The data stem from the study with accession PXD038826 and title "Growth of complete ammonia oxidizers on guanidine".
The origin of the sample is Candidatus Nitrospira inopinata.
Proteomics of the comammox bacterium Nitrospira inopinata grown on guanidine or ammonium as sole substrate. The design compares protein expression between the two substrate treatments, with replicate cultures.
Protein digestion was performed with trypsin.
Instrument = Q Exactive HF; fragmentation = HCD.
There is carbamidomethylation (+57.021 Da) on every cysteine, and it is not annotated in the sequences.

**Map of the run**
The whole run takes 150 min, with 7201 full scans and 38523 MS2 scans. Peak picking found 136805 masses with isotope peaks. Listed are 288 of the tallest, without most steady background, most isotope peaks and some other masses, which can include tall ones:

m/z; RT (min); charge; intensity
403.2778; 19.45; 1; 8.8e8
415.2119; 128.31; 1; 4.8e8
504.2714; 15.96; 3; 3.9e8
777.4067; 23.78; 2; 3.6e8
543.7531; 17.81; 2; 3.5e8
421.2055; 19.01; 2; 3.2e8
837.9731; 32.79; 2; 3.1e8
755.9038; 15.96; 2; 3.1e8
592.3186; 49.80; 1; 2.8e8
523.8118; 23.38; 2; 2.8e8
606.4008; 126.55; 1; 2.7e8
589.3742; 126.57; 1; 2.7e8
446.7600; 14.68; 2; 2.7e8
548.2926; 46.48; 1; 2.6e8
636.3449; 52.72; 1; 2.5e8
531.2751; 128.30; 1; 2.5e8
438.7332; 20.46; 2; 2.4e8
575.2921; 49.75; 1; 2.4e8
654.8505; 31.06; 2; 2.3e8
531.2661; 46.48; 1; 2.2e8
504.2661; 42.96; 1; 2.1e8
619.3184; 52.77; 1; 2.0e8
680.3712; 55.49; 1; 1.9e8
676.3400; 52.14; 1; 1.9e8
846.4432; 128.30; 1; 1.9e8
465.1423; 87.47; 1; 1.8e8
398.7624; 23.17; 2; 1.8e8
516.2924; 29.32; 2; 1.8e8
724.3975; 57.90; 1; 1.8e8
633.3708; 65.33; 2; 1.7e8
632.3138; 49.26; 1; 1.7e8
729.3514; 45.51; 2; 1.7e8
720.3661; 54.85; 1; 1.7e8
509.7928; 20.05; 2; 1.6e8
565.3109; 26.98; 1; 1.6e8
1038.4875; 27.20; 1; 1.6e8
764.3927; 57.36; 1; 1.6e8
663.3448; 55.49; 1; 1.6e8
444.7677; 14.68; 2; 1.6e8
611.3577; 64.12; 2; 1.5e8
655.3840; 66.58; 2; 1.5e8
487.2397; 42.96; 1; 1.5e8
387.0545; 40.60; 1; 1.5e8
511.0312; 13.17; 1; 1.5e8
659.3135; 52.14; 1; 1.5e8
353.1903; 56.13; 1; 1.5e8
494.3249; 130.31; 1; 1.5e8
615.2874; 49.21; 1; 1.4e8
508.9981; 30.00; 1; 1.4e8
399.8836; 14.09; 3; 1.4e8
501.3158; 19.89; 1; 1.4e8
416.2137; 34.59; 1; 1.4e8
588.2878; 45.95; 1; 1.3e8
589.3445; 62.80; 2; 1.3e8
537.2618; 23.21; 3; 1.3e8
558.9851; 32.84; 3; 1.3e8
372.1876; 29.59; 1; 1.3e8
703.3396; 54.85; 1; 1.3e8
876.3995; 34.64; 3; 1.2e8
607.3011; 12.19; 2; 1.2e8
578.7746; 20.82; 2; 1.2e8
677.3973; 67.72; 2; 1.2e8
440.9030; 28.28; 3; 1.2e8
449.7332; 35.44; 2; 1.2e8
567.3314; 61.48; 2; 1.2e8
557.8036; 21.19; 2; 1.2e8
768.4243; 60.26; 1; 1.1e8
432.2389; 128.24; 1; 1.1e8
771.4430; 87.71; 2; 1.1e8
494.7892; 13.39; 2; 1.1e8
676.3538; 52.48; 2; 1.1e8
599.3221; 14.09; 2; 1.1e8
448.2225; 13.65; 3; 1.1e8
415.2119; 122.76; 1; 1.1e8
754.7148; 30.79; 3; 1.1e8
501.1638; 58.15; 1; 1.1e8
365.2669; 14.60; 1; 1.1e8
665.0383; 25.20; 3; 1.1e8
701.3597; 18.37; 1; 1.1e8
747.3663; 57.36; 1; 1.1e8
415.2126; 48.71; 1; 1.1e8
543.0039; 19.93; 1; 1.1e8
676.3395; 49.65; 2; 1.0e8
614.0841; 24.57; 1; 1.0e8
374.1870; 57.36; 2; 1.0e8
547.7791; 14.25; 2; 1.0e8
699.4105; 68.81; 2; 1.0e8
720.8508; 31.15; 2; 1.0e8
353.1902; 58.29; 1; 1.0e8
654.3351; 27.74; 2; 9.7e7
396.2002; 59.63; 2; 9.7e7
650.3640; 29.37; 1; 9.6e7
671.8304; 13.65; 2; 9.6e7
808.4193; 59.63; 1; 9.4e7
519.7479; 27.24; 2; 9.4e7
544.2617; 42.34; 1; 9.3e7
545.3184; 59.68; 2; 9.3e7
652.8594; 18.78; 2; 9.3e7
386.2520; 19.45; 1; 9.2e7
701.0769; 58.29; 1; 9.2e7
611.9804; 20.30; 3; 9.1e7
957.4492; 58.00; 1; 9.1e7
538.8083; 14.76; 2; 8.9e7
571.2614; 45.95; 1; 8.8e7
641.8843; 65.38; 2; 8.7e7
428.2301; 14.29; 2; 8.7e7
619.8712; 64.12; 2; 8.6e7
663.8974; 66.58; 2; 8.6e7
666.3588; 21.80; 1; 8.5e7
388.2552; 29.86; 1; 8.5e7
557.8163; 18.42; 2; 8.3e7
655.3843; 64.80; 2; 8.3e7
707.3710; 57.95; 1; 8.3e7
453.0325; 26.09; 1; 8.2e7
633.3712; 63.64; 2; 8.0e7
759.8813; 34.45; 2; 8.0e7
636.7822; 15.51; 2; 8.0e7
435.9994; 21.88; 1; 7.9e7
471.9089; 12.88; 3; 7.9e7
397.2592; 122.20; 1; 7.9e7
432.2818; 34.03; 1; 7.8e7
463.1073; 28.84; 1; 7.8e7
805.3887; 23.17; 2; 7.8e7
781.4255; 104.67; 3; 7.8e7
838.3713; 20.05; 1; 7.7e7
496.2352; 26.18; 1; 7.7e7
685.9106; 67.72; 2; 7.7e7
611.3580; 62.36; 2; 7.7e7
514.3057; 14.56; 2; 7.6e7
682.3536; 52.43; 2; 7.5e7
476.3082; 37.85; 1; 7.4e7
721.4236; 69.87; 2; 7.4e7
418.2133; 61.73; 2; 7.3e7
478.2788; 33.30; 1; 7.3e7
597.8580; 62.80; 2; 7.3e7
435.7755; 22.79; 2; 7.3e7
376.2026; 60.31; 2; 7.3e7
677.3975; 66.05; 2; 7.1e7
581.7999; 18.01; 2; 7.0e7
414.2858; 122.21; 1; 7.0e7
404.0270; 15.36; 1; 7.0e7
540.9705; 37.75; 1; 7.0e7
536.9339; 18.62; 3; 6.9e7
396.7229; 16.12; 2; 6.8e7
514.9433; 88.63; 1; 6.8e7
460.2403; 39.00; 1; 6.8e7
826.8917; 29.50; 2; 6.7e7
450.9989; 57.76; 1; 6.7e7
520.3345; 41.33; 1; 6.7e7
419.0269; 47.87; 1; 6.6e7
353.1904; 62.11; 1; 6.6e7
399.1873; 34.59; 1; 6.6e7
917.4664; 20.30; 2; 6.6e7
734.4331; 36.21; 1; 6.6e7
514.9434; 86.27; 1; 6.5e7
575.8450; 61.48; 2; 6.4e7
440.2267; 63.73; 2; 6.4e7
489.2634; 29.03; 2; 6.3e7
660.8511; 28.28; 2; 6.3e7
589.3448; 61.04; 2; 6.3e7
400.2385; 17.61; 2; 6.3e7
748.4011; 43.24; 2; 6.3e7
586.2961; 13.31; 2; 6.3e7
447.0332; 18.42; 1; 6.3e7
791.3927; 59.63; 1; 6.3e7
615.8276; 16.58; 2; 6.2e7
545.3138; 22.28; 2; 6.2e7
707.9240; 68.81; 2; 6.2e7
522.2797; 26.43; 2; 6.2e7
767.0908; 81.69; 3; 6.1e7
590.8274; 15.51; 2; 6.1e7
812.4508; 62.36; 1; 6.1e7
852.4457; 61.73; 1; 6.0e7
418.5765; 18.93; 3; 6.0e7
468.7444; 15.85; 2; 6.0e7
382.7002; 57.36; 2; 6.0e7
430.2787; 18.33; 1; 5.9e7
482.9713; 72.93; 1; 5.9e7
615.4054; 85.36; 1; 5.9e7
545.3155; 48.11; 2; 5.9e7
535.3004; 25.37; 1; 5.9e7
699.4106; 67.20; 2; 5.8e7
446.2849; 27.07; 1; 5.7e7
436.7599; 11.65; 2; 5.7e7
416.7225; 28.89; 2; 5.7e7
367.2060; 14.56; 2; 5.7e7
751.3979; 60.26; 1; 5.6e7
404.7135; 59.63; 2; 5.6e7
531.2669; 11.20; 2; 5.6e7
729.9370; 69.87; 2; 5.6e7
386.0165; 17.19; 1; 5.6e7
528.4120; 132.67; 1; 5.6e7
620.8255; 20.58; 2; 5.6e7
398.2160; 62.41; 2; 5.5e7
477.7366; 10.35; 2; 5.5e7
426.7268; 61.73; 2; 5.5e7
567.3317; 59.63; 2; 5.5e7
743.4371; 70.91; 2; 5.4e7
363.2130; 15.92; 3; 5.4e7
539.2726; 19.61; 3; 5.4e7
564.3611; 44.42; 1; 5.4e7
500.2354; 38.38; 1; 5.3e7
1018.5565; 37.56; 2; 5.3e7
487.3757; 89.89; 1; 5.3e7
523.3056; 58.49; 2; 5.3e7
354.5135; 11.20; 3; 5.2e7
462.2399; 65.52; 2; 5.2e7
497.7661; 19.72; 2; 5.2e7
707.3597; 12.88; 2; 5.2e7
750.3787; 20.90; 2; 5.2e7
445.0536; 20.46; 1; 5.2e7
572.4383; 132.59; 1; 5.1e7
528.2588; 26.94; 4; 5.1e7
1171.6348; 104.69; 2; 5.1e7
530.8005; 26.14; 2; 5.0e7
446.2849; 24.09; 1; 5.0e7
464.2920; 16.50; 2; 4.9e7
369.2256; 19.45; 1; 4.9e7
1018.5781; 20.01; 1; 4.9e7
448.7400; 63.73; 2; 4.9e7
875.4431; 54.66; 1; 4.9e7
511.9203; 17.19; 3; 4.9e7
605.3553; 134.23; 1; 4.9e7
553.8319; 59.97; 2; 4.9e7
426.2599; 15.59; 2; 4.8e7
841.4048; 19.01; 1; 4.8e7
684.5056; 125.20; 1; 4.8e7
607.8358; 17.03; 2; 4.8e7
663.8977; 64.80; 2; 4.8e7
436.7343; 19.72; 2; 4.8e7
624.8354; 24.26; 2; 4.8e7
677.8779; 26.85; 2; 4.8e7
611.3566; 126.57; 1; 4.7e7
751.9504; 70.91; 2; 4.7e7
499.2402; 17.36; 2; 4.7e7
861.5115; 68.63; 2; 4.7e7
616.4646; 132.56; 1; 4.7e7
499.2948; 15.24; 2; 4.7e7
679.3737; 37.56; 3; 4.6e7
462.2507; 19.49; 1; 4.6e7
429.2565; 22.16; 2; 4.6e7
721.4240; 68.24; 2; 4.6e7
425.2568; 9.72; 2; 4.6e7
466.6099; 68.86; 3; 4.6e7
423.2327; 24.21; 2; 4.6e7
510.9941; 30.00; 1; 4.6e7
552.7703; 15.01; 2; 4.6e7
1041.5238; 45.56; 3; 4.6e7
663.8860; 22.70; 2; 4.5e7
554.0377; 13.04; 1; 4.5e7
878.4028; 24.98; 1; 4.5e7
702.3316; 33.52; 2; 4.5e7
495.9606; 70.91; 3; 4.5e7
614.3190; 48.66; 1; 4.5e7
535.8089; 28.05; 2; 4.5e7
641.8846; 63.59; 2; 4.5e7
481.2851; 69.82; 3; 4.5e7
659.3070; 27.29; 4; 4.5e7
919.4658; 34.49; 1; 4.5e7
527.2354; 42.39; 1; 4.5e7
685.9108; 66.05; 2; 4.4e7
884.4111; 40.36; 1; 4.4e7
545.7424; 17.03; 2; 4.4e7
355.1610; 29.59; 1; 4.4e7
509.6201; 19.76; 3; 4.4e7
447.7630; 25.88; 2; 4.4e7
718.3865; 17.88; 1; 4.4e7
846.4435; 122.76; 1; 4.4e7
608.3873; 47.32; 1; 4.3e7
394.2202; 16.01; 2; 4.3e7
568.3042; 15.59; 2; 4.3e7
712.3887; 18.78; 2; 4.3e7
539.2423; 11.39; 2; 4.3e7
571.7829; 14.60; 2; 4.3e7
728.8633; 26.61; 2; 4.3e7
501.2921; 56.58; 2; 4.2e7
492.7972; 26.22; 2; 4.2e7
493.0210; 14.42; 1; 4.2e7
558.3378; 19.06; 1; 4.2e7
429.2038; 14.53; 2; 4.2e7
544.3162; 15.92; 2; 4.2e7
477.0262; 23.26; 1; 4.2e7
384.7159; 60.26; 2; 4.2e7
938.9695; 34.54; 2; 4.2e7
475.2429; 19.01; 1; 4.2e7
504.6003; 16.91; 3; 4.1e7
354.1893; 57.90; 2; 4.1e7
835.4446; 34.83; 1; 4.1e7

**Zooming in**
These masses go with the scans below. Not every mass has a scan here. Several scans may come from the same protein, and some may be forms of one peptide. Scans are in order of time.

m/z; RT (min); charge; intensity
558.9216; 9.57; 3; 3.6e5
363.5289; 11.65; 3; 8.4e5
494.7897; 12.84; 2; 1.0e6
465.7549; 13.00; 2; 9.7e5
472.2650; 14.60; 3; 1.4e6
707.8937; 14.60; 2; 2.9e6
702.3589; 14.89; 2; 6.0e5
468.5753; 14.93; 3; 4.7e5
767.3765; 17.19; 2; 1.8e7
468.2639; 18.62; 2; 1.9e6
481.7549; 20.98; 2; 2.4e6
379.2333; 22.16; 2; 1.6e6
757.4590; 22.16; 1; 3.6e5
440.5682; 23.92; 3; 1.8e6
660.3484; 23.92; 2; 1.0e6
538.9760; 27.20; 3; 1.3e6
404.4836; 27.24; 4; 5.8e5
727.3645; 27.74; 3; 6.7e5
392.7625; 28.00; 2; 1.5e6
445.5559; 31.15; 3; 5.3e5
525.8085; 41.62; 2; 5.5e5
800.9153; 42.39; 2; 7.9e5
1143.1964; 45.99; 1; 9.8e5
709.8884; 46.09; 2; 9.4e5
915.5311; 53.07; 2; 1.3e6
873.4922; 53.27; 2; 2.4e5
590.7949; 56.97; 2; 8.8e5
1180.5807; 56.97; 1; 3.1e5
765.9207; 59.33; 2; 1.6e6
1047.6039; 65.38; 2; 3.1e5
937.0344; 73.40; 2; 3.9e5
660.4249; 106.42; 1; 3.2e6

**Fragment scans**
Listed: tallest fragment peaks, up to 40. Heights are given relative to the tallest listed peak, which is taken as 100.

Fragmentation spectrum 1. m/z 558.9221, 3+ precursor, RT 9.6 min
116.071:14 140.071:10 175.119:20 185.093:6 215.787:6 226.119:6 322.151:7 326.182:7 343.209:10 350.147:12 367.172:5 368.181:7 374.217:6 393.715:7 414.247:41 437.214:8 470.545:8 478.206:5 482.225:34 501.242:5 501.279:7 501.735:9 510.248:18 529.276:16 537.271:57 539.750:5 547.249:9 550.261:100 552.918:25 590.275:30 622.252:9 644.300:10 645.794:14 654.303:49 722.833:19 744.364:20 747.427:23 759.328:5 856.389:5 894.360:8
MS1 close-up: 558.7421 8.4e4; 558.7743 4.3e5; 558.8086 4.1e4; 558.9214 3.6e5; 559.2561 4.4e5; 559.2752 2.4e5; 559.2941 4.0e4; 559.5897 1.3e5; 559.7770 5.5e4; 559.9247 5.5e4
Peak annotations: 175.12 = y1 +R; 343.21 = y3 +PA; 414.25 = y4 +A; 529.28 = y5 +D; 644.30 = y6 +D; 759.33 = y7 +D; 539.75 = y9++ +RY; 590.28 = y10++ +T; 654.30 = y11++ +Q; 722.83 = y12++ +H; 482.23 = y12+++; 326.18 = y3-NH3; 645.79 = y11-NH3++; 350.15 = b3-H2O; 478.21 = b4-H2O; 368.18 = b6-H2O++; 622.25 = b10-H2O++; 552.92 = precursor-H2O+++; 367.17 = int. THQ
Candidates:
1) ETHQTRYDDDAPAR: 99%

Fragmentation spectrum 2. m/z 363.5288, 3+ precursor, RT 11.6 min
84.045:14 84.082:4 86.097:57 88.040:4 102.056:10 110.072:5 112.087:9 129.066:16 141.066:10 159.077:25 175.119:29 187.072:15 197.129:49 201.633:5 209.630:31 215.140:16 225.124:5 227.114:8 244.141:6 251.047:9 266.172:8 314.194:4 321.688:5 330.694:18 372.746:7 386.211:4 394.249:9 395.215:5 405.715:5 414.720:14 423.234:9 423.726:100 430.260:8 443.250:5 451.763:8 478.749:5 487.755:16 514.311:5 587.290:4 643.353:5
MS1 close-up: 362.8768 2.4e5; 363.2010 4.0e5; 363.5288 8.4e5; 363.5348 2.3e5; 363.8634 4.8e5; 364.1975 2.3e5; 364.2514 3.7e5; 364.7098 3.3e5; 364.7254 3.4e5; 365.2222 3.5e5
Peak annotations: 175.12 = y1 +R; 266.17 = y4++ +TVR; 330.69 = y5++ +E; 395.22 = y6++ +E; 423.73 = y7++ +G; 314.19 = y2-NH3; 514.31 = y4-NH3; 643.35 = y5-NH3; 321.69 = y5-H2O++; 386.21 = y6-H2O++; 414.72 = y7-H2O++; 225.12 = b2-H2O; 102.06 = a1; 215.14 = a2; 159.08 = int. GE-CO; 187.07 = int. GE; 84.05 = E-H2O immonium; 86.10 = L/I immonium; 112.09 = R-NH3 immonium
Candidates:
1) EIGEETVRR: 99%

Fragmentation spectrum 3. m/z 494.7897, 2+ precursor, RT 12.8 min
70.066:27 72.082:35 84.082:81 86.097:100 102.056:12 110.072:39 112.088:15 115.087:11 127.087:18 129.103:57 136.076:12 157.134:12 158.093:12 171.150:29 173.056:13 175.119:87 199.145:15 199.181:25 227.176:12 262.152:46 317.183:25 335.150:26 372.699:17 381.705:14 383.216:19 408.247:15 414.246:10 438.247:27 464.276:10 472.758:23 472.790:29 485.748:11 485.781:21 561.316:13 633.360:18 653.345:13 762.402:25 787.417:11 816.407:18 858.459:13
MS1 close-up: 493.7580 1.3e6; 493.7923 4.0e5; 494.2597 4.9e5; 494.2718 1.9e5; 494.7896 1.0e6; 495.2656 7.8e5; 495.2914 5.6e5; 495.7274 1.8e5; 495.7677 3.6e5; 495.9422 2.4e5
Peak annotations: 175.12 = y1 +R; 383.22 = y3 +AH; 633.36 = y5 +HL; 317.18 = y5++; 762.40 = y6 +E; 381.71 = y6++; 438.25 = y7++ +L; 227.18 = b2 +IL; 158.09 = y1-NH3; 372.70 = y6-H2O++; 858.46 = y7-NH3; 199.18 = a2; 485.78 = precursor-H2O++; 86.10 = L/I immonium; 102.06 = E immonium; 110.07 = H immonium; 112.09 = R-NH3 immonium
Candidates:
1) ILEHLAHR: 80%

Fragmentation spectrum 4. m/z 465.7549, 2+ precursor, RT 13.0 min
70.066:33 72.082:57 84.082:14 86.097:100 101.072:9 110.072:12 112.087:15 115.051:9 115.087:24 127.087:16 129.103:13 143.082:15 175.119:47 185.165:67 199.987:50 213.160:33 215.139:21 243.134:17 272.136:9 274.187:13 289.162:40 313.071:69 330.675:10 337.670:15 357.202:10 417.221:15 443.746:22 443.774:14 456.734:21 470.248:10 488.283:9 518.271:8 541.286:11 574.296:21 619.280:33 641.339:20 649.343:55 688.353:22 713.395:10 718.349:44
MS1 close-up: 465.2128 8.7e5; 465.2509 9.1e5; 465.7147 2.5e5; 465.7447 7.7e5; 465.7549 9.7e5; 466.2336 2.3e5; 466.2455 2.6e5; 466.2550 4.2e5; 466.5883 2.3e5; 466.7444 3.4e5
Peak annotations: 175.12 = y1 +R; 417.22 = y4 +NAG; 619.28 = y6 +SD; 718.35 = y7 +V; 213.16 = b2 +VL; 185.17 = a2; 72.08 = V immonium; 86.10 = L/I immonium; 112.09 = R-NH3 immonium
Candidates:
1) VLVSDNAGR: 70%

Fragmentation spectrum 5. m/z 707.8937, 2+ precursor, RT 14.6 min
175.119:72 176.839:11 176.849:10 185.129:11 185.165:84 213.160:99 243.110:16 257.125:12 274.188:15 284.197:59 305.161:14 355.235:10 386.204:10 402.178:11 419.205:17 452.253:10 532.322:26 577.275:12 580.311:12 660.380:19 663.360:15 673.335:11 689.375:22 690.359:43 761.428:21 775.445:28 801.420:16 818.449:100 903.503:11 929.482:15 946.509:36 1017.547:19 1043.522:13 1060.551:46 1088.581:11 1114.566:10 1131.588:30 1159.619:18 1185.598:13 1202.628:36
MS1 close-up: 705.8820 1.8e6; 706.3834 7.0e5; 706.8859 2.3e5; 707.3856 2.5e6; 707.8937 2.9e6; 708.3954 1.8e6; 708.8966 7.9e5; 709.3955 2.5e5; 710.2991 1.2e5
Peak annotations: 175.12 = y1 +R; 274.19 = y2 +V; 532.32 = y4 +SK[+43.0058]; 660.38 = y5 +Q; 761.43 = y6 +T; 818.45 = y7 +G; 946.51 = y8 +Q; 1060.55 = y9 +N; 1131.59 = y10 +A; 1202.63 = y11 +A; 213.16 = b2 +VL; 284.20 = b3 +A; 355.24 = b4 +A; 801.42 = y7-NH3; 929.48 = y8-NH3; 1043.52 = y9-NH3; 1114.57 = y10-NH3; 1185.60 = y11-NH3; 452.25 = b5-NH3; 580.31 = b6-NH3; 185.17 = a2; 185.13 = int. LA; 243.11 = int. NQ; 257.13 = int. AAN
Candidates:
1) VLAANQGTQSK[+43.0058]VR: 90%

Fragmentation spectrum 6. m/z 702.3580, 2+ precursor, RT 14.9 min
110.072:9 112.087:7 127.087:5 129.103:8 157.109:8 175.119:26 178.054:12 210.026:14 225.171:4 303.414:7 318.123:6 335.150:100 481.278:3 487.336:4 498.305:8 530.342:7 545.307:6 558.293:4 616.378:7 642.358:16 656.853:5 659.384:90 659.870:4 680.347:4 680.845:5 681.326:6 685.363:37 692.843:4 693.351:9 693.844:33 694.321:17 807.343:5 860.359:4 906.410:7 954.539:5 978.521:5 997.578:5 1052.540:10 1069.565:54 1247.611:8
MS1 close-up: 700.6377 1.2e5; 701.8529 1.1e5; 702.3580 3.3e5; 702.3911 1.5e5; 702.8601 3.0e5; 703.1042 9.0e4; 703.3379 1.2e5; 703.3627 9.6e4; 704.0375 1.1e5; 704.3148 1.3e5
Peak annotations: 175.12 = y1 +R; 335.15 = y2 +C; 807.34 = y7; 906.41 = y8 +V; 1247.61 = y11 +LVE; 498.31 = b4; 954.54 = b9; 1069.57 = b10 +D; 157.11 = y1-H2O; 318.12 = y2-NH3; 481.28 = b4-NH3; 1052.54 = b10-NH3; 693.35 = precursor-H2O++; 693.84 = precursor-NH3++; 112.09 = R-NH3 immonium
Candidates:
1) RLVEVGTAQDCR: 99%

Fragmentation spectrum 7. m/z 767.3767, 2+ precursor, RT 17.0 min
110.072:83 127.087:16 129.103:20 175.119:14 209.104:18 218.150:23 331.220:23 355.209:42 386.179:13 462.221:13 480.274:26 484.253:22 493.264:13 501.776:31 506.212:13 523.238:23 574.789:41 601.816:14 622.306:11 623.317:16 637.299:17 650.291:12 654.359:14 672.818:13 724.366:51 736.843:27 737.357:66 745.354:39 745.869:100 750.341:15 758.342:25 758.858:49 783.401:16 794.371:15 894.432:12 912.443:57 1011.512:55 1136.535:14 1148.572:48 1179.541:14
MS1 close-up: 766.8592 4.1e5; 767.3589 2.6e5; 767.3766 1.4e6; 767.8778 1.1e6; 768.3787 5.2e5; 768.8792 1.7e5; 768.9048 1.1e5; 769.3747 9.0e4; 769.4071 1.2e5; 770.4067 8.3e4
Peak annotations: no assignments
Candidates: none found

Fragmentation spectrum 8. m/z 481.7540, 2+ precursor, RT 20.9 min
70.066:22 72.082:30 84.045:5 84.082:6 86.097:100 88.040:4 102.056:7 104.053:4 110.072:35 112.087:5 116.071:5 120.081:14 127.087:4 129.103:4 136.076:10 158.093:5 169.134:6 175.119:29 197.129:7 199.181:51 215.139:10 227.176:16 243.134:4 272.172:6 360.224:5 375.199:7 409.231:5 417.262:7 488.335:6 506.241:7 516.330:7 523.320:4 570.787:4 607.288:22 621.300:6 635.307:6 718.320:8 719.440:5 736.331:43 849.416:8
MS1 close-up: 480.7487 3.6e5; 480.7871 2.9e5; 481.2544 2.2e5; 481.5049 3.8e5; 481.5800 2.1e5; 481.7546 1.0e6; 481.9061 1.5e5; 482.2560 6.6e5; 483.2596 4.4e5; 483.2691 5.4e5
Peak annotations: 175.12 = y1 +R; 375.20 = y3 +AE; 506.24 = y4 +M; 607.29 = y5 +T; 736.33 = y6 +E; 849.42 = y7 +L; 227.18 = b2 +LL; 158.09 = y1-NH3; 718.32 = y6-H2O; 199.18 = a2; 215.14 = int. LE-CO; 243.13 = int. LE; 84.05 = E-H2O immonium; 86.10 = L/I immonium; 102.06 = E immonium; 104.05 = M immonium; 112.09 = R-NH3 immonium
Candidates:
1) LLETMAER: 99%

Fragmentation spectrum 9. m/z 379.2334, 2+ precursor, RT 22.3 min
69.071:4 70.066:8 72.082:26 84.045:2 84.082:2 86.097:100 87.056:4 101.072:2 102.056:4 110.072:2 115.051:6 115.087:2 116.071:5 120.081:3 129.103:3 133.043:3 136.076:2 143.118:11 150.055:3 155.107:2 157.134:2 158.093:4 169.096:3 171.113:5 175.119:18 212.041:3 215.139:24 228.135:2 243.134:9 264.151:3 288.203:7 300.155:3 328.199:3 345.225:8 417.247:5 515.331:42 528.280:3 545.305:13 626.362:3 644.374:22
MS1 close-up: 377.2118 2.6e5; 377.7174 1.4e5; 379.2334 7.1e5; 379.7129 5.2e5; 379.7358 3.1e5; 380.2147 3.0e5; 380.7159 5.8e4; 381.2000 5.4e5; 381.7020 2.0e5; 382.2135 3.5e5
Peak annotations: 175.12 = y1 +R; 288.20 = y2 +I; 345.23 = y3 +G; 515.33 = y5 +GI; 644.37 = y6 +E; 243.13 = b2 +IE; 300.16 = b3 +G; 158.09 = y1-NH3; 328.20 = y3-NH3; 626.36 = y6-H2O; 215.14 = a2; 143.12 = int. GI-CO; 171.11 = int. GI; 228.14 = int. GIG; 84.05 = E-H2O immonium; 86.10 = L/I immonium; 102.06 = E immonium
Candidates:
1) IEGIGIR: 98%

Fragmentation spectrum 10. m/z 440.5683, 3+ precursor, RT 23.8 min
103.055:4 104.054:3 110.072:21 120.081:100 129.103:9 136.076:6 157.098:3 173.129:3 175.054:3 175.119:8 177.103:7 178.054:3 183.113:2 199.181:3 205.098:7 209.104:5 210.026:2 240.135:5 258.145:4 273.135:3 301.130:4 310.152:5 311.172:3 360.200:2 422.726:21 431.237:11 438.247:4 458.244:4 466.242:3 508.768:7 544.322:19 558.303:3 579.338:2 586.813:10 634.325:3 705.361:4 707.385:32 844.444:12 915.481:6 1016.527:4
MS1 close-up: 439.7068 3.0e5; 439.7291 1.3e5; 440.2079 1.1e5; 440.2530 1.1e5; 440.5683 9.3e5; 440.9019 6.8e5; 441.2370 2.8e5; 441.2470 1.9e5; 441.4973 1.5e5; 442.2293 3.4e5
Peak annotations: 175.12 = y1 +R; 360.20 = y3 +NA; 431.24 = y4 +A; 544.32 = y5 +L; 707.39 = y6 +Y; 844.44 = y7 +H; 422.73 = y7++; 915.48 = y8 +A; 458.24 = y8++; 1016.53 = y9 +T; 508.77 = y9++; 558.30 = y10++ +V; 586.81 = y11++ +G; 205.10 = b2 +FG; 177.10 = a2; 129.10 = int. GV-CO; 157.10 = int. GV; 209.10 = int. AH; 240.14 = int. GVT-H2O; 258.15 = int. GVT; 273.14 = int. HY-CO; 301.13 = int. HY; 310.15 = int. TAH; 110.07 = H immonium; 120.08 = F immonium; 136.08 = Y immonium
Candidates:
1) FGVTAHYLANAR: 99%

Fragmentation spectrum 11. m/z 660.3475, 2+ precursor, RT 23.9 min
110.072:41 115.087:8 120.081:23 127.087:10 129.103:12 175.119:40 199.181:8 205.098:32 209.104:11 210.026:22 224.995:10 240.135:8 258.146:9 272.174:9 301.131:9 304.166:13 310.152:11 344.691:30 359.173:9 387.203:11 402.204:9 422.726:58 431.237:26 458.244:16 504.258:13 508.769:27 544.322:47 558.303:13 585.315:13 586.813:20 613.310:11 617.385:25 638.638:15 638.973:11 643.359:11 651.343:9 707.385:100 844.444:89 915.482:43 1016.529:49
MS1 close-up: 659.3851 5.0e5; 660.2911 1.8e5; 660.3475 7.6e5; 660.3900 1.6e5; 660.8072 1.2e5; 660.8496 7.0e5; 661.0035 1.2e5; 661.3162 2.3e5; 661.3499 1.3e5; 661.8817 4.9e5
Same neutral mass as scan 10, at another charge and at about the same time. The peaks in common include that scan's y7, y7++, y8, y8++, y9, y9++, y10++ and y11++.
Peak annotations: 175.12 = y1 +R; 431.24 = y4 +ANA; 544.32 = y5 +L; 707.39 = y6 +Y; 844.44 = y7 +H; 422.73 = y7++; 915.48 = y8 +A; 458.24 = y8++; 1016.53 = y9 +T; 508.77 = y9++; 558.30 = y10++ +V; 586.81 = y11++ +G; 205.10 = b2 +FG; 304.17 = b3 +V; 613.31 = b6 +TAH; 387.20 = b4-H2O; 585.32 = a6; 651.34 = precursor-H2O++; 209.10 = int. AH; 240.14 = int. GVT-H2O; 258.15 = int. GVT; 301.13 = int. HY; 310.15 = int. TAH; 110.07 = H immonium; 120.08 = F immonium
Candidates:
1) FGVTAHYLANAR: 99%

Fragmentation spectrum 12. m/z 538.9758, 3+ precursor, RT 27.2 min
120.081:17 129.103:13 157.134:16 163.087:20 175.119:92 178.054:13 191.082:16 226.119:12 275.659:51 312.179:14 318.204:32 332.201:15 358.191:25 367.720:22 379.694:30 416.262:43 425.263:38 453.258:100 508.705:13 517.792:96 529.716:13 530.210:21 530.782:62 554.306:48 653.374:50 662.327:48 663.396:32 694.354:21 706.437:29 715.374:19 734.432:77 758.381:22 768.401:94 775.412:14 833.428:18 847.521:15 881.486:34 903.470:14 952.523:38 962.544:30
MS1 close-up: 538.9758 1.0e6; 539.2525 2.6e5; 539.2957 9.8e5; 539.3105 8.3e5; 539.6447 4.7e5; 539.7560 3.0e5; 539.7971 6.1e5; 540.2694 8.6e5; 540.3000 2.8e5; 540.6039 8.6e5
Peak annotations: 175.12 = y1 +R; 312.18 = y2 +H; 425.26 = y3 +L; 554.31 = y4 +E; 653.37 = y5 +V; 768.40 = y6 +D; 881.49 = y7 +I; 952.52 = y8 +A; 453.26 = b4; 275.66 = b5++ +P; 663.40 = b6 +L; 332.20 = b6++; 734.43 = b7 +A; 367.72 = b7++; 847.52 = b8 +I; 962.54 = b9 +D; 706.44 = a7; 226.12 = int. PQ
Candidates:
1) ARPQPLAIDVELHR: 99%

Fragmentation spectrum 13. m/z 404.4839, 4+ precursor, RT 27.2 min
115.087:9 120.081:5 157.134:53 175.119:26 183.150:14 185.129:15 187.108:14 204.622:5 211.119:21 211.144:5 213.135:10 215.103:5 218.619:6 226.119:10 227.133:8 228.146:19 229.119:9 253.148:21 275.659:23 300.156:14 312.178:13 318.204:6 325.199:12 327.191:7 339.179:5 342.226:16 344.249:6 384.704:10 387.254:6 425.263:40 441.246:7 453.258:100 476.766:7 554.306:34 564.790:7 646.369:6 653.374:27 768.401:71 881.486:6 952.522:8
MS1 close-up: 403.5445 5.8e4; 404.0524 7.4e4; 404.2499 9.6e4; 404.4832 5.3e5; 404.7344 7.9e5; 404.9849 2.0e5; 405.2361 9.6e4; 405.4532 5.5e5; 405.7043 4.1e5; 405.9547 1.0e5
Same neutral mass as scan 12, in a different charge state and at about the same time. The peaks in common include that scan's y1, y2, y3, y4, y5, y6, y7 and y8.
Peak annotations: 175.12 = y1 +R; 312.18 = y2 +H; 425.26 = y3 +L; 213.14 = y3++; 554.31 = y4 +E; 653.37 = y5 +V; 327.19 = y5++; 768.40 = y6 +D; 384.70 = y6++; 881.49 = y7 +I; 441.25 = y7++; 952.52 = y8 +A; 476.77 = y8++; 228.15 = b2 +AR; 325.20 = b3 +P; 453.26 = b4 +Q; 227.13 = b4++; 275.66 = b5++ +P; 204.62 = y3-NH3++; 211.12 = b2-NH3; 218.62 = b4-NH3++; 646.37 = b6-NH3; 157.13 = int. LA-CO; 183.15 = int. PL-CO; 185.13 = int. LA; 187.11 = int. DV-CO; 211.14 = int. PL; 215.10 = int. DV; 226.12 = int. PQ; 229.12 = int. ID; 300.16 = int. AID
Candidates:
1) ARPQPLAIDVELHR: 99%

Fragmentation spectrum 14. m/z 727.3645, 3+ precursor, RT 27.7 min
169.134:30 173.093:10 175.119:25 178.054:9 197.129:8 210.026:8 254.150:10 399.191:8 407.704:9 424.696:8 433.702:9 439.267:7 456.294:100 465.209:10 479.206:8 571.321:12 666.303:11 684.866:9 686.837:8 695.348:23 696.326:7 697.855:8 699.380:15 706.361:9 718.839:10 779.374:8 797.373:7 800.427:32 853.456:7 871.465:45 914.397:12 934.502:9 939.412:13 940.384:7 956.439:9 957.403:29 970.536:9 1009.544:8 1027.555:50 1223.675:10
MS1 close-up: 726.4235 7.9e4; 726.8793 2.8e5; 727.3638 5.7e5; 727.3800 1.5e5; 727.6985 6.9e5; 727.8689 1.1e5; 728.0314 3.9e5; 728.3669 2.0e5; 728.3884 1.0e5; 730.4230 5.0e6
Peak annotations: 175.12 = y1 +R; 456.29 = y4 +PAL; 571.32 = y5 +D; 699.38 = y6 +Q; 800.43 = y7 +T; 871.47 = y8 +A; 970.54 = y9 +V; 1027.56 = y10 +G; 1223.68 = y12 +PV; 696.33 = b5; 797.37 = b6 +T; 399.19 = b6++; 957.40 = b7 +C; 479.21 = b7++; 439.27 = y4-NH3; 853.46 = y8-H2O; 1009.54 = y10-H2O; 940.38 = b7-NH3; 169.13 = int. PV-CO; 173.09 = int. AT; 197.13 = int. PV; 254.15 = int. PVG
Candidates:
1) K[+43.0058]CHLNTCPVGVATQDPALR: 75%
2) [+43.0058]-KCHLNTCPVGVATQDPALR: 15%

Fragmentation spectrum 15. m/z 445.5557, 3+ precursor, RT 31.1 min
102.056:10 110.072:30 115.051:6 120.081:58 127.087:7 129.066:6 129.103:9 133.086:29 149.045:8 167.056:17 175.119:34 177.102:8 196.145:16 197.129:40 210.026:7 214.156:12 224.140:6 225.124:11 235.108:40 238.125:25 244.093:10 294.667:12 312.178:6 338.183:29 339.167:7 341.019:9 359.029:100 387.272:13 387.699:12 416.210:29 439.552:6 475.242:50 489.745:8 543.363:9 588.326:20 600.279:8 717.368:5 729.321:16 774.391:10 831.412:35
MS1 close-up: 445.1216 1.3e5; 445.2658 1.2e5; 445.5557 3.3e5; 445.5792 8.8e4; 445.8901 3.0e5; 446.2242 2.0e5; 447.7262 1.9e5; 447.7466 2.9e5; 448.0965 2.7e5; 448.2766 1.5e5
Peak annotations: 175.12 = y1 +R; 338.18 = y2 +Y; 475.24 = y3 +H; 238.13 = y3++; 588.33 = y4 +I; 294.67 = y4++; 717.37 = y5 +E; 774.39 = y6 +G; 387.70 = y6++; 831.41 = y7 +G; 416.21 = y7++; 489.75 = y8++ +F; 224.14 = b2-H2O; 225.12 = b2-NH3; 339.17 = b3-H2O; 600.28 = b6-H2O; 729.32 = b7-H2O; 214.16 = a2; 439.55 = precursor-H2O+++; 115.05 = int. GG; 244.09 = int. GGE; 102.06 = E immonium; 110.07 = H immonium; 120.08 = F immonium
Candidates:
1) QLDFGGEIHYR: 99%

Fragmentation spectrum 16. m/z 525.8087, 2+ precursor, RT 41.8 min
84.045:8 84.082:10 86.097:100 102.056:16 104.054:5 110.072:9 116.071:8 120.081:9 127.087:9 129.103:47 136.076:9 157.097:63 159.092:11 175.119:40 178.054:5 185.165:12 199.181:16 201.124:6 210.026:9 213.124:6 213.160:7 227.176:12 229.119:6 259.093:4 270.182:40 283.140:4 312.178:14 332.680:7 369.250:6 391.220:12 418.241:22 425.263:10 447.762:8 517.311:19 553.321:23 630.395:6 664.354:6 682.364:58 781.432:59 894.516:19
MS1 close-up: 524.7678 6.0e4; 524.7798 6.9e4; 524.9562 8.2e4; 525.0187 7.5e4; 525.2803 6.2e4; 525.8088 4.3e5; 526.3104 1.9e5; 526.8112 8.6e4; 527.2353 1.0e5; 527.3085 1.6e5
Peak annotations: 175.12 = y1 +R; 312.18 = y2 +H; 425.26 = y3 +L; 553.32 = y4 +Q; 682.36 = y5 +E; 781.43 = y6 +V; 391.22 = y6++; 894.52 = y7 +L; 447.76 = y7++; 157.10 = b1 +[+43.0058]-L; 270.18 = b2 +L; 369.25 = b3 +V; 664.35 = y5-H2O; 332.68 = y5-H2O++; 129.10 = a1; 185.17 = int. LV-CO; 201.12 = int. VE-CO; 213.16 = int. LV; 229.12 = int. VE; 84.05 = E-H2O immonium; 86.10 = L/I immonium; 102.06 = E immonium; 110.07 = H immonium
Candidates:
1) [+43.0058]-LLVEQLHR: 90%

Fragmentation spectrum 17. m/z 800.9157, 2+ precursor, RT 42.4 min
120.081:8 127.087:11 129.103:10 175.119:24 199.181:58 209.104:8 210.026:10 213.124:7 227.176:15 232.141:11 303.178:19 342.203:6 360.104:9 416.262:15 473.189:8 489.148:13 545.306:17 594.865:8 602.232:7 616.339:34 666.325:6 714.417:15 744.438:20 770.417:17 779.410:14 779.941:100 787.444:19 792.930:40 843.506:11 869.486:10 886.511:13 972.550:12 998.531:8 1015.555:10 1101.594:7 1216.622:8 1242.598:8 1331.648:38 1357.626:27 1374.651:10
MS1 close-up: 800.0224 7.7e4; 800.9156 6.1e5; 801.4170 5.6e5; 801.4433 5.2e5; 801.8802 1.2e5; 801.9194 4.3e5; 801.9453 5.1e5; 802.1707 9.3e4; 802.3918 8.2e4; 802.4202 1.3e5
Peak annotations: 175.12 = y1 +R; 232.14 = y2 +G; 303.18 = y3 +A; 416.26 = y4 +I; 545.31 = y5 +E; 616.34 = y6 +A; 787.44 = y7 +K[+43.0058]; 886.51 = y8 +V; 1015.56 = y9 +E; 1374.65 = y12 +DDE; 227.18 = b2 +II; 342.20 = b3 +D; 770.42 = y7-NH3; 869.49 = y8-NH3; 998.53 = y9-NH3; 1242.60 = y11-NH3; 1357.63 = y12-NH3; 199.18 = a2; 360.10 = int. DDE; 473.19 = int. IDDE; 489.15 = int. DDEE
Candidates:
1) IIDDEEVK[+43.0058]AEIAGR: 90%

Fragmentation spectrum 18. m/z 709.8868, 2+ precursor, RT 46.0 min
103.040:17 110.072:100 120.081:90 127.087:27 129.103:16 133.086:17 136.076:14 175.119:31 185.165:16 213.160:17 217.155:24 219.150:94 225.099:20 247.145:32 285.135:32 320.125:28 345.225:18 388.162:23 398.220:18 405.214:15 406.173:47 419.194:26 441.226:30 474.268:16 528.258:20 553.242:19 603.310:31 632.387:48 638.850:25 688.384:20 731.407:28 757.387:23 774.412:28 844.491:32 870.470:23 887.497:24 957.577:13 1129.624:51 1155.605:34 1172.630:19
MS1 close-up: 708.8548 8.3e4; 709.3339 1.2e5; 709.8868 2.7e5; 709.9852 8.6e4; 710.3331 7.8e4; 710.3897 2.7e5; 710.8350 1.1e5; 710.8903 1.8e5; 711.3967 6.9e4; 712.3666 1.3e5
Peak annotations: 175.12 = y1 +R; 345.23 = y3 +GL; 474.27 = y4 +E; 603.31 = y5 +E; 774.41 = y6 +K[+43.0058]; 887.50 = y7 +I; 1172.63 = y10 +GDI; 247.15 = b2 +VF; 419.19 = b4 +GD; 757.39 = y6-NH3; 870.47 = y7-NH3; 1155.61 = y10-NH3; 219.15 = a2; 320.13 = int. FGD; 120.08 = F immonium
Candidates:
1) VFGDIIK[+43.0058]EEGLR: 85%

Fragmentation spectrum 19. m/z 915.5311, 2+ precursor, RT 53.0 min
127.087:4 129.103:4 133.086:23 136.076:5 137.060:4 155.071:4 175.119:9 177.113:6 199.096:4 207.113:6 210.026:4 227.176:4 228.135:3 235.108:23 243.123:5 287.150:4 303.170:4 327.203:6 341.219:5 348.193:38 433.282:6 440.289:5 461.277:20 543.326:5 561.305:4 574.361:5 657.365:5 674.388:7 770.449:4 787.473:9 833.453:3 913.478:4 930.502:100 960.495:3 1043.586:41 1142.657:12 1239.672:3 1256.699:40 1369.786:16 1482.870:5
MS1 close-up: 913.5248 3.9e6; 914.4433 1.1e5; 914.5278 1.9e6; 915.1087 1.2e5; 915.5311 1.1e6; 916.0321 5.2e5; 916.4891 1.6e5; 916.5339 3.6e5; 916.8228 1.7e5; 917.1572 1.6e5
Peak annotations: 175.12 = y1 +R; 833.45 = y8; 930.50 = y9 +P; 1043.59 = y10 +I; 1142.66 = y11 +V; 1256.70 = y12 +N; 1369.79 = y13 +I; 1482.87 = y14 +L; 235.11 = b2 +AY; 348.19 = b3 +I; 461.28 = b4 +L; 574.36 = b5 +I; 787.47 = b7 +NV; 913.48 = y9-NH3; 1239.67 = y12-NH3; 770.45 = b7-NH3; 207.11 = a2; 433.28 = a4; 227.18 = int. IL; 228.14 = int. IN; 327.20 = int. INV; 341.22 = int. LIN; 440.29 = int. LINV; 136.08 = Y immonium
Candidates:
1) AYILINVIPGQTSSVVR: 99%

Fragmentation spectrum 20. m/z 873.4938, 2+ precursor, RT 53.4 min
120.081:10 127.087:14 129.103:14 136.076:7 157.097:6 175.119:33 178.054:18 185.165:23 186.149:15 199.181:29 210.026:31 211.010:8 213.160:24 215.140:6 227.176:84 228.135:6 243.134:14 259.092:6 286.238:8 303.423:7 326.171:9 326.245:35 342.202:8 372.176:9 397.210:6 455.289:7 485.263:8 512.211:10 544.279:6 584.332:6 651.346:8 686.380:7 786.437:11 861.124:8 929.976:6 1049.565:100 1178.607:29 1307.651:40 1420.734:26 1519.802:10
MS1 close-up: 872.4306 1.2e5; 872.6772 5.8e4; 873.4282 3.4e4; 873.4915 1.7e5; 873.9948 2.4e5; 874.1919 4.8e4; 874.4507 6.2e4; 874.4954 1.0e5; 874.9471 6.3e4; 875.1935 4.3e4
Peak annotations: 175.12 = y1 +R; 651.35 = y5; 1049.57 = y9; 1178.61 = y10 +E; 1307.65 = y11 +E; 1420.73 = y12 +I; 1519.80 = y13 +V; 227.18 = b2 +IL; 326.25 = b3 +V; 199.18 = a2; 185.17 = int. LV-CO; 213.16 = int. LV; 215.14 = int. TL; 243.13 = int. IE; 259.09 = int. EE; 342.20 = int. VIE; 372.18 = int. IEE; 455.29 = int. LVIE; 136.08 = Y immonium
Candidates:
1) ILVIEEPSTLYAIER: 99%

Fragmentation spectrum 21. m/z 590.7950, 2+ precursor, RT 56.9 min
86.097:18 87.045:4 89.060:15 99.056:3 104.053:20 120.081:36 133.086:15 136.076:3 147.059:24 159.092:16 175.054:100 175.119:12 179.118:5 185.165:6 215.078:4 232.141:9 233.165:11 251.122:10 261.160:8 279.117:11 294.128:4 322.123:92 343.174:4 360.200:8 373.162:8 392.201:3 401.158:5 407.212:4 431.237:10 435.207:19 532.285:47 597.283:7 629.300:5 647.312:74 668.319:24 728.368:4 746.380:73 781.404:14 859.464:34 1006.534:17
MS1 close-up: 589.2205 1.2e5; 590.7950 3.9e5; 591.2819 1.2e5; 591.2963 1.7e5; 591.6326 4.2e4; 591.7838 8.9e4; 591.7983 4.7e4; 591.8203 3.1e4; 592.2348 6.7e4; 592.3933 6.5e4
Peak annotations: 175.12 = y1 +R; 232.14 = y2 +G; 360.20 = y3 +Q; 431.24 = y4 +A; 532.29 = y5 +T; 647.31 = y6 +D; 746.38 = y7 +V; 859.46 = y8 +L; 1006.53 = y9 +F; 175.05 = b1 +[+43.0058]-M; 322.12 = b2 +F; 435.21 = b3 +L; 343.17 = y3-NH3; 629.30 = y6-H2O; 728.37 = y7-H2O; 147.06 = a1; 294.13 = a2; 407.21 = a3; 233.17 = int. FL-CO; 261.16 = int. FL; 86.10 = L/I immonium; 104.05 = M immonium; 120.08 = F immonium
Candidates:
1) [+43.0058]-MFLVDTAQGR: 90%

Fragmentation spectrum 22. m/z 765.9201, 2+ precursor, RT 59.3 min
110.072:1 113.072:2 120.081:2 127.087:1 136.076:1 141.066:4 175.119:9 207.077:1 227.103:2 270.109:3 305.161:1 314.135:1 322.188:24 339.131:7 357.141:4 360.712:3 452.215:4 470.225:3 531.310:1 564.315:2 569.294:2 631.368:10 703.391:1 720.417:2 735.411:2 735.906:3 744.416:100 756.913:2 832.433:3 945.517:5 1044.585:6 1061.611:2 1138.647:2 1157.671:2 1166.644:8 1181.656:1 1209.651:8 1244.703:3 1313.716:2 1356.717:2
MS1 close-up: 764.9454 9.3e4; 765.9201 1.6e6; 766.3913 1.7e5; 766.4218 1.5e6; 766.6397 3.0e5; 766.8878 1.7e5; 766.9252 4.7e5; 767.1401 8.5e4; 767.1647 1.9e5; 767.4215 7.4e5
Peak annotations: 175.12 = y1 +R; 322.19 = y2 +F; 564.32 = y4 +LE; 720.42 = y5 +R; 1061.61 = y8 +VIE; 531.31 = y8++; 631.37 = y10++ +SI; 141.07 = b1 +[+43.0058]-P; 270.11 = b2 +E; 357.14 = b3 +S; 470.23 = b4 +I; 569.29 = b5 +V; 1209.65 = b10; 1356.72 = b11 +F; 305.16 = y2-NH3; 703.39 = y5-NH3; 832.43 = y6-NH3; 945.52 = y7-NH3; 1044.59 = y8-NH3; 1157.67 = y9-NH3; 1244.70 = y10-NH3; 339.13 = b3-H2O; 452.22 = b4-H2O; 113.07 = a1; 1181.66 = a10; 756.91 = precursor-H2O++; 120.08 = F immonium
Candidates:
1) [+43.0058]-PESIVIERLEFR: 85%

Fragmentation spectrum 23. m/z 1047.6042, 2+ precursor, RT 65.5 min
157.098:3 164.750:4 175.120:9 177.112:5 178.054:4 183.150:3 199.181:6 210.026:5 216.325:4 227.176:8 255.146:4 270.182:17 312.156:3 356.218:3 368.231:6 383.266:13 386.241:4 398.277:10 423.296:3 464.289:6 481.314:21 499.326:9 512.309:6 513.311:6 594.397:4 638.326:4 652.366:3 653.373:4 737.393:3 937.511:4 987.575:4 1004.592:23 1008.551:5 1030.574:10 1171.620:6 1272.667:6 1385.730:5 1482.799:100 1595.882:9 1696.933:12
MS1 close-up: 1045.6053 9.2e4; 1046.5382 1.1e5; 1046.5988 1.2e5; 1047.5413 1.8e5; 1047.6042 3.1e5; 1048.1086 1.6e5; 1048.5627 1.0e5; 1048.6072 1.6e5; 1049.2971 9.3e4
Peak annotations: 175.12 = y1 +R; 638.33 = y6; 737.39 = y7 +V; 937.51 = y9 +TV; 1008.55 = y10 +A; 1171.62 = y11 +Y; 1272.67 = y12 +T; 1482.80 = y14 +PL; 1595.88 = y15 +I; 1696.93 = y16 +T; 157.10 = b1 +[+43.0058]-I; 270.18 = b2 +I; 398.28 = b3 +K; 499.33 = b4 +T; 481.31 = b4-H2O; 594.40 = b5-H2O
Candidates:
1) [+43.0058]-IIKTIPLTYATVVAFGSTR: 65%
2) IIK[+43.0058]TIPLTYATVVAFGSTR: 25%

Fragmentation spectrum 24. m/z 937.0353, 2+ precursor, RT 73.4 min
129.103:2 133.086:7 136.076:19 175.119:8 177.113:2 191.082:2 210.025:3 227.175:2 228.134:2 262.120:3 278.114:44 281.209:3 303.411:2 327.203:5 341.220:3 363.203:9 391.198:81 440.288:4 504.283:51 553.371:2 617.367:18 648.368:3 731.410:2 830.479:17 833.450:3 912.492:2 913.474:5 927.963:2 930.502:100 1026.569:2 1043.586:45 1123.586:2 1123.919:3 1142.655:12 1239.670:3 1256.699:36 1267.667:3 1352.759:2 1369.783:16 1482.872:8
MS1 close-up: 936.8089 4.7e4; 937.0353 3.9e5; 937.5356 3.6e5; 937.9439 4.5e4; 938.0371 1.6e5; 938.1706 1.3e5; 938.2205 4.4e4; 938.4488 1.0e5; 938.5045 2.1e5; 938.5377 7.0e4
Against scan 19, the neutral mass is about 43.01 Da heavier. Recurring here: scan 19's y1, y8, y9, y10, y11, y12, y13 and y14. Moved by the same mass: scan 19's b2 to 278.11, b3 to 391.20, b4 to 504.28, b5 to 617.37, b7 to 830.48.
Peak annotations: 175.12 = y1 +R; 648.37 = y6; 833.45 = y8 +GQ; 930.50 = y9 +P; 1043.59 = y10 +I; 1142.66 = y11 +V; 1256.70 = y12 +N; 1369.78 = y13 +I; 1482.87 = y14 +L; 278.11 = b2 +[+43.0058]-AY; 391.20 = b3 +I; 504.28 = b4 +L; 617.37 = b5 +I; 731.41 = b6 +N; 830.48 = b7 +V; 912.49 = y9-H2O; 913.47 = y9-NH3; 1026.57 = y10-NH3; 1239.67 = y12-NH3; 1352.76 = y13-NH3; 363.20 = a3; 227.18 = int. IL; 228.13 = int. IN; 327.20 = int. INV; 341.22 = int. LIN; 440.29 = int. LINV; 136.08 = Y immonium
Candidates:
1) [+43.0058]-AYILINVIPGQTSSVVR: 90%

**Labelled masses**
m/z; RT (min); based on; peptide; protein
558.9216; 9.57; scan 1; ETHQTRYDDDAPAR; dihydroneopterin aldolase (A0A0S4KUJ3)
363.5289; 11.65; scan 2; EIGEETVRR; gltB
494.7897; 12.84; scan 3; ILEHLAHR (uncertain); gltB, if the peptide is right
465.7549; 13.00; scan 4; VLVSDNAGR (uncertain); Citramalate synthase (A0A0S4KS17), if the peptide is right
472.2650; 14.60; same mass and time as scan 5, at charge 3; VLAANQGTQSK[+43.0058]VR; Citramalate synthase (A0A0S4KS17)
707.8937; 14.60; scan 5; VLAANQGTQSK[+43.0058]VR; Citramalate synthase (A0A0S4KS17)
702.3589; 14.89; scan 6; RLVEVGTAQDCR; dihydroneopterin aldolase (A0A0S4KUJ3)
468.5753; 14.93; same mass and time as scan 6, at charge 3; RLVEVGTAQDCR; dihydroneopterin aldolase (A0A0S4KUJ3)
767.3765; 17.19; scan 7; not assigned; -
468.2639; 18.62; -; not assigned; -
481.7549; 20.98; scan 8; LLETMAER; dihydroneopterin aldolase (A0A0S4KUJ3)
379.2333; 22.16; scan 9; IEGIGIR; gltB
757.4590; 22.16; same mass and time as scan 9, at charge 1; IEGIGIR; gltB
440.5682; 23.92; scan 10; FGVTAHYLANAR; gltB
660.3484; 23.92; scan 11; FGVTAHYLANAR; gltB
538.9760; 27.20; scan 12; ARPQPLAIDVELHR; dihydroneopterin aldolase (A0A0S4KUJ3)
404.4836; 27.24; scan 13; ARPQPLAIDVELHR; dihydroneopterin aldolase (A0A0S4KUJ3)
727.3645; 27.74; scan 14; K[+43.0058]CHLNTCPVGVATQDPALR (site uncertain); gltB
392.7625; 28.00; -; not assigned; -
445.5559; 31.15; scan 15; QLDFGGEIHYR; gltB
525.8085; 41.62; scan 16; [+43.0058]-LLVEQLHR; dihydroneopterin aldolase (A0A0S4KUJ3)
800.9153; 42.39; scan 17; IIDDEEVK[+43.0058]AEIAGR; gltB
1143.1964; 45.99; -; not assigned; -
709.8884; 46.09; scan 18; VFGDIIK[+43.0058]EEGLR; gltB
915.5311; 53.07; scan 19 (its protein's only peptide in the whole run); AYILINVIPGQTSSVVR; Putative Transcriptional regulator, AsnC family (Modular protein) (A0A0S4KUS7) (rests on one peptide)
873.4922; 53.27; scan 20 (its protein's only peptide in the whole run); ILVIEEPSTLYAIER; recR (rests on one peptide)
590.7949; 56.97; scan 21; [+43.0058]-MFLVDTAQGR; gltB
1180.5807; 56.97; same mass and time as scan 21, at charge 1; [+43.0058]-MFLVDTAQGR; gltB
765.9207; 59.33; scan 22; [+43.0058]-PESIVIERLEFR; dihydroneopterin aldolase (A0A0S4KUJ3)
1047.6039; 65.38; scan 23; [+43.0058]-IIKTIPLTYATVVAFGSTR (site uncertain); Citramalate synthase (A0A0S4KS17)
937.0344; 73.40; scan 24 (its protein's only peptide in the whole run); [+43.0058]-AYILINVIPGQTSSVVR; Putative Transcriptional regulator, AsnC family (Modular protein) (A0A0S4KUS7) (rests on one peptide)
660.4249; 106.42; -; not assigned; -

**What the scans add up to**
- Scans 1, 6, 8, 12, 13, 16 and 22: 6 peptides of dihydroneopterin aldolase (NITINOP_2001, A0A0S4KUJ3, Candidatus Nitrospira). These scans cover residues 2-13, 24-37, 60-79 and 120-141 of its 303 residues.
- Scans 2, 9, 10, 11, 14, 15, 17, 18 and 21: 8 peptides of Glutamate synthase [NADPH] large chain (gltB, A0A0S4KWY8, Candidatus Nitrospira). These scans cover residues 113-124, 413-436, 769-784, 796-806, 941-952 and 1133-1151 of its 1505 residues. Scan 3 may belong here too.
- Scans 5 and 23: 2 peptides of Citramalate synthase (NITINOP_1137, A0A0S4KS17, Candidatus Nitrospira). These scans cover residues 67-85 and 475-487 of its 541 residues. Scan 4 may belong here too.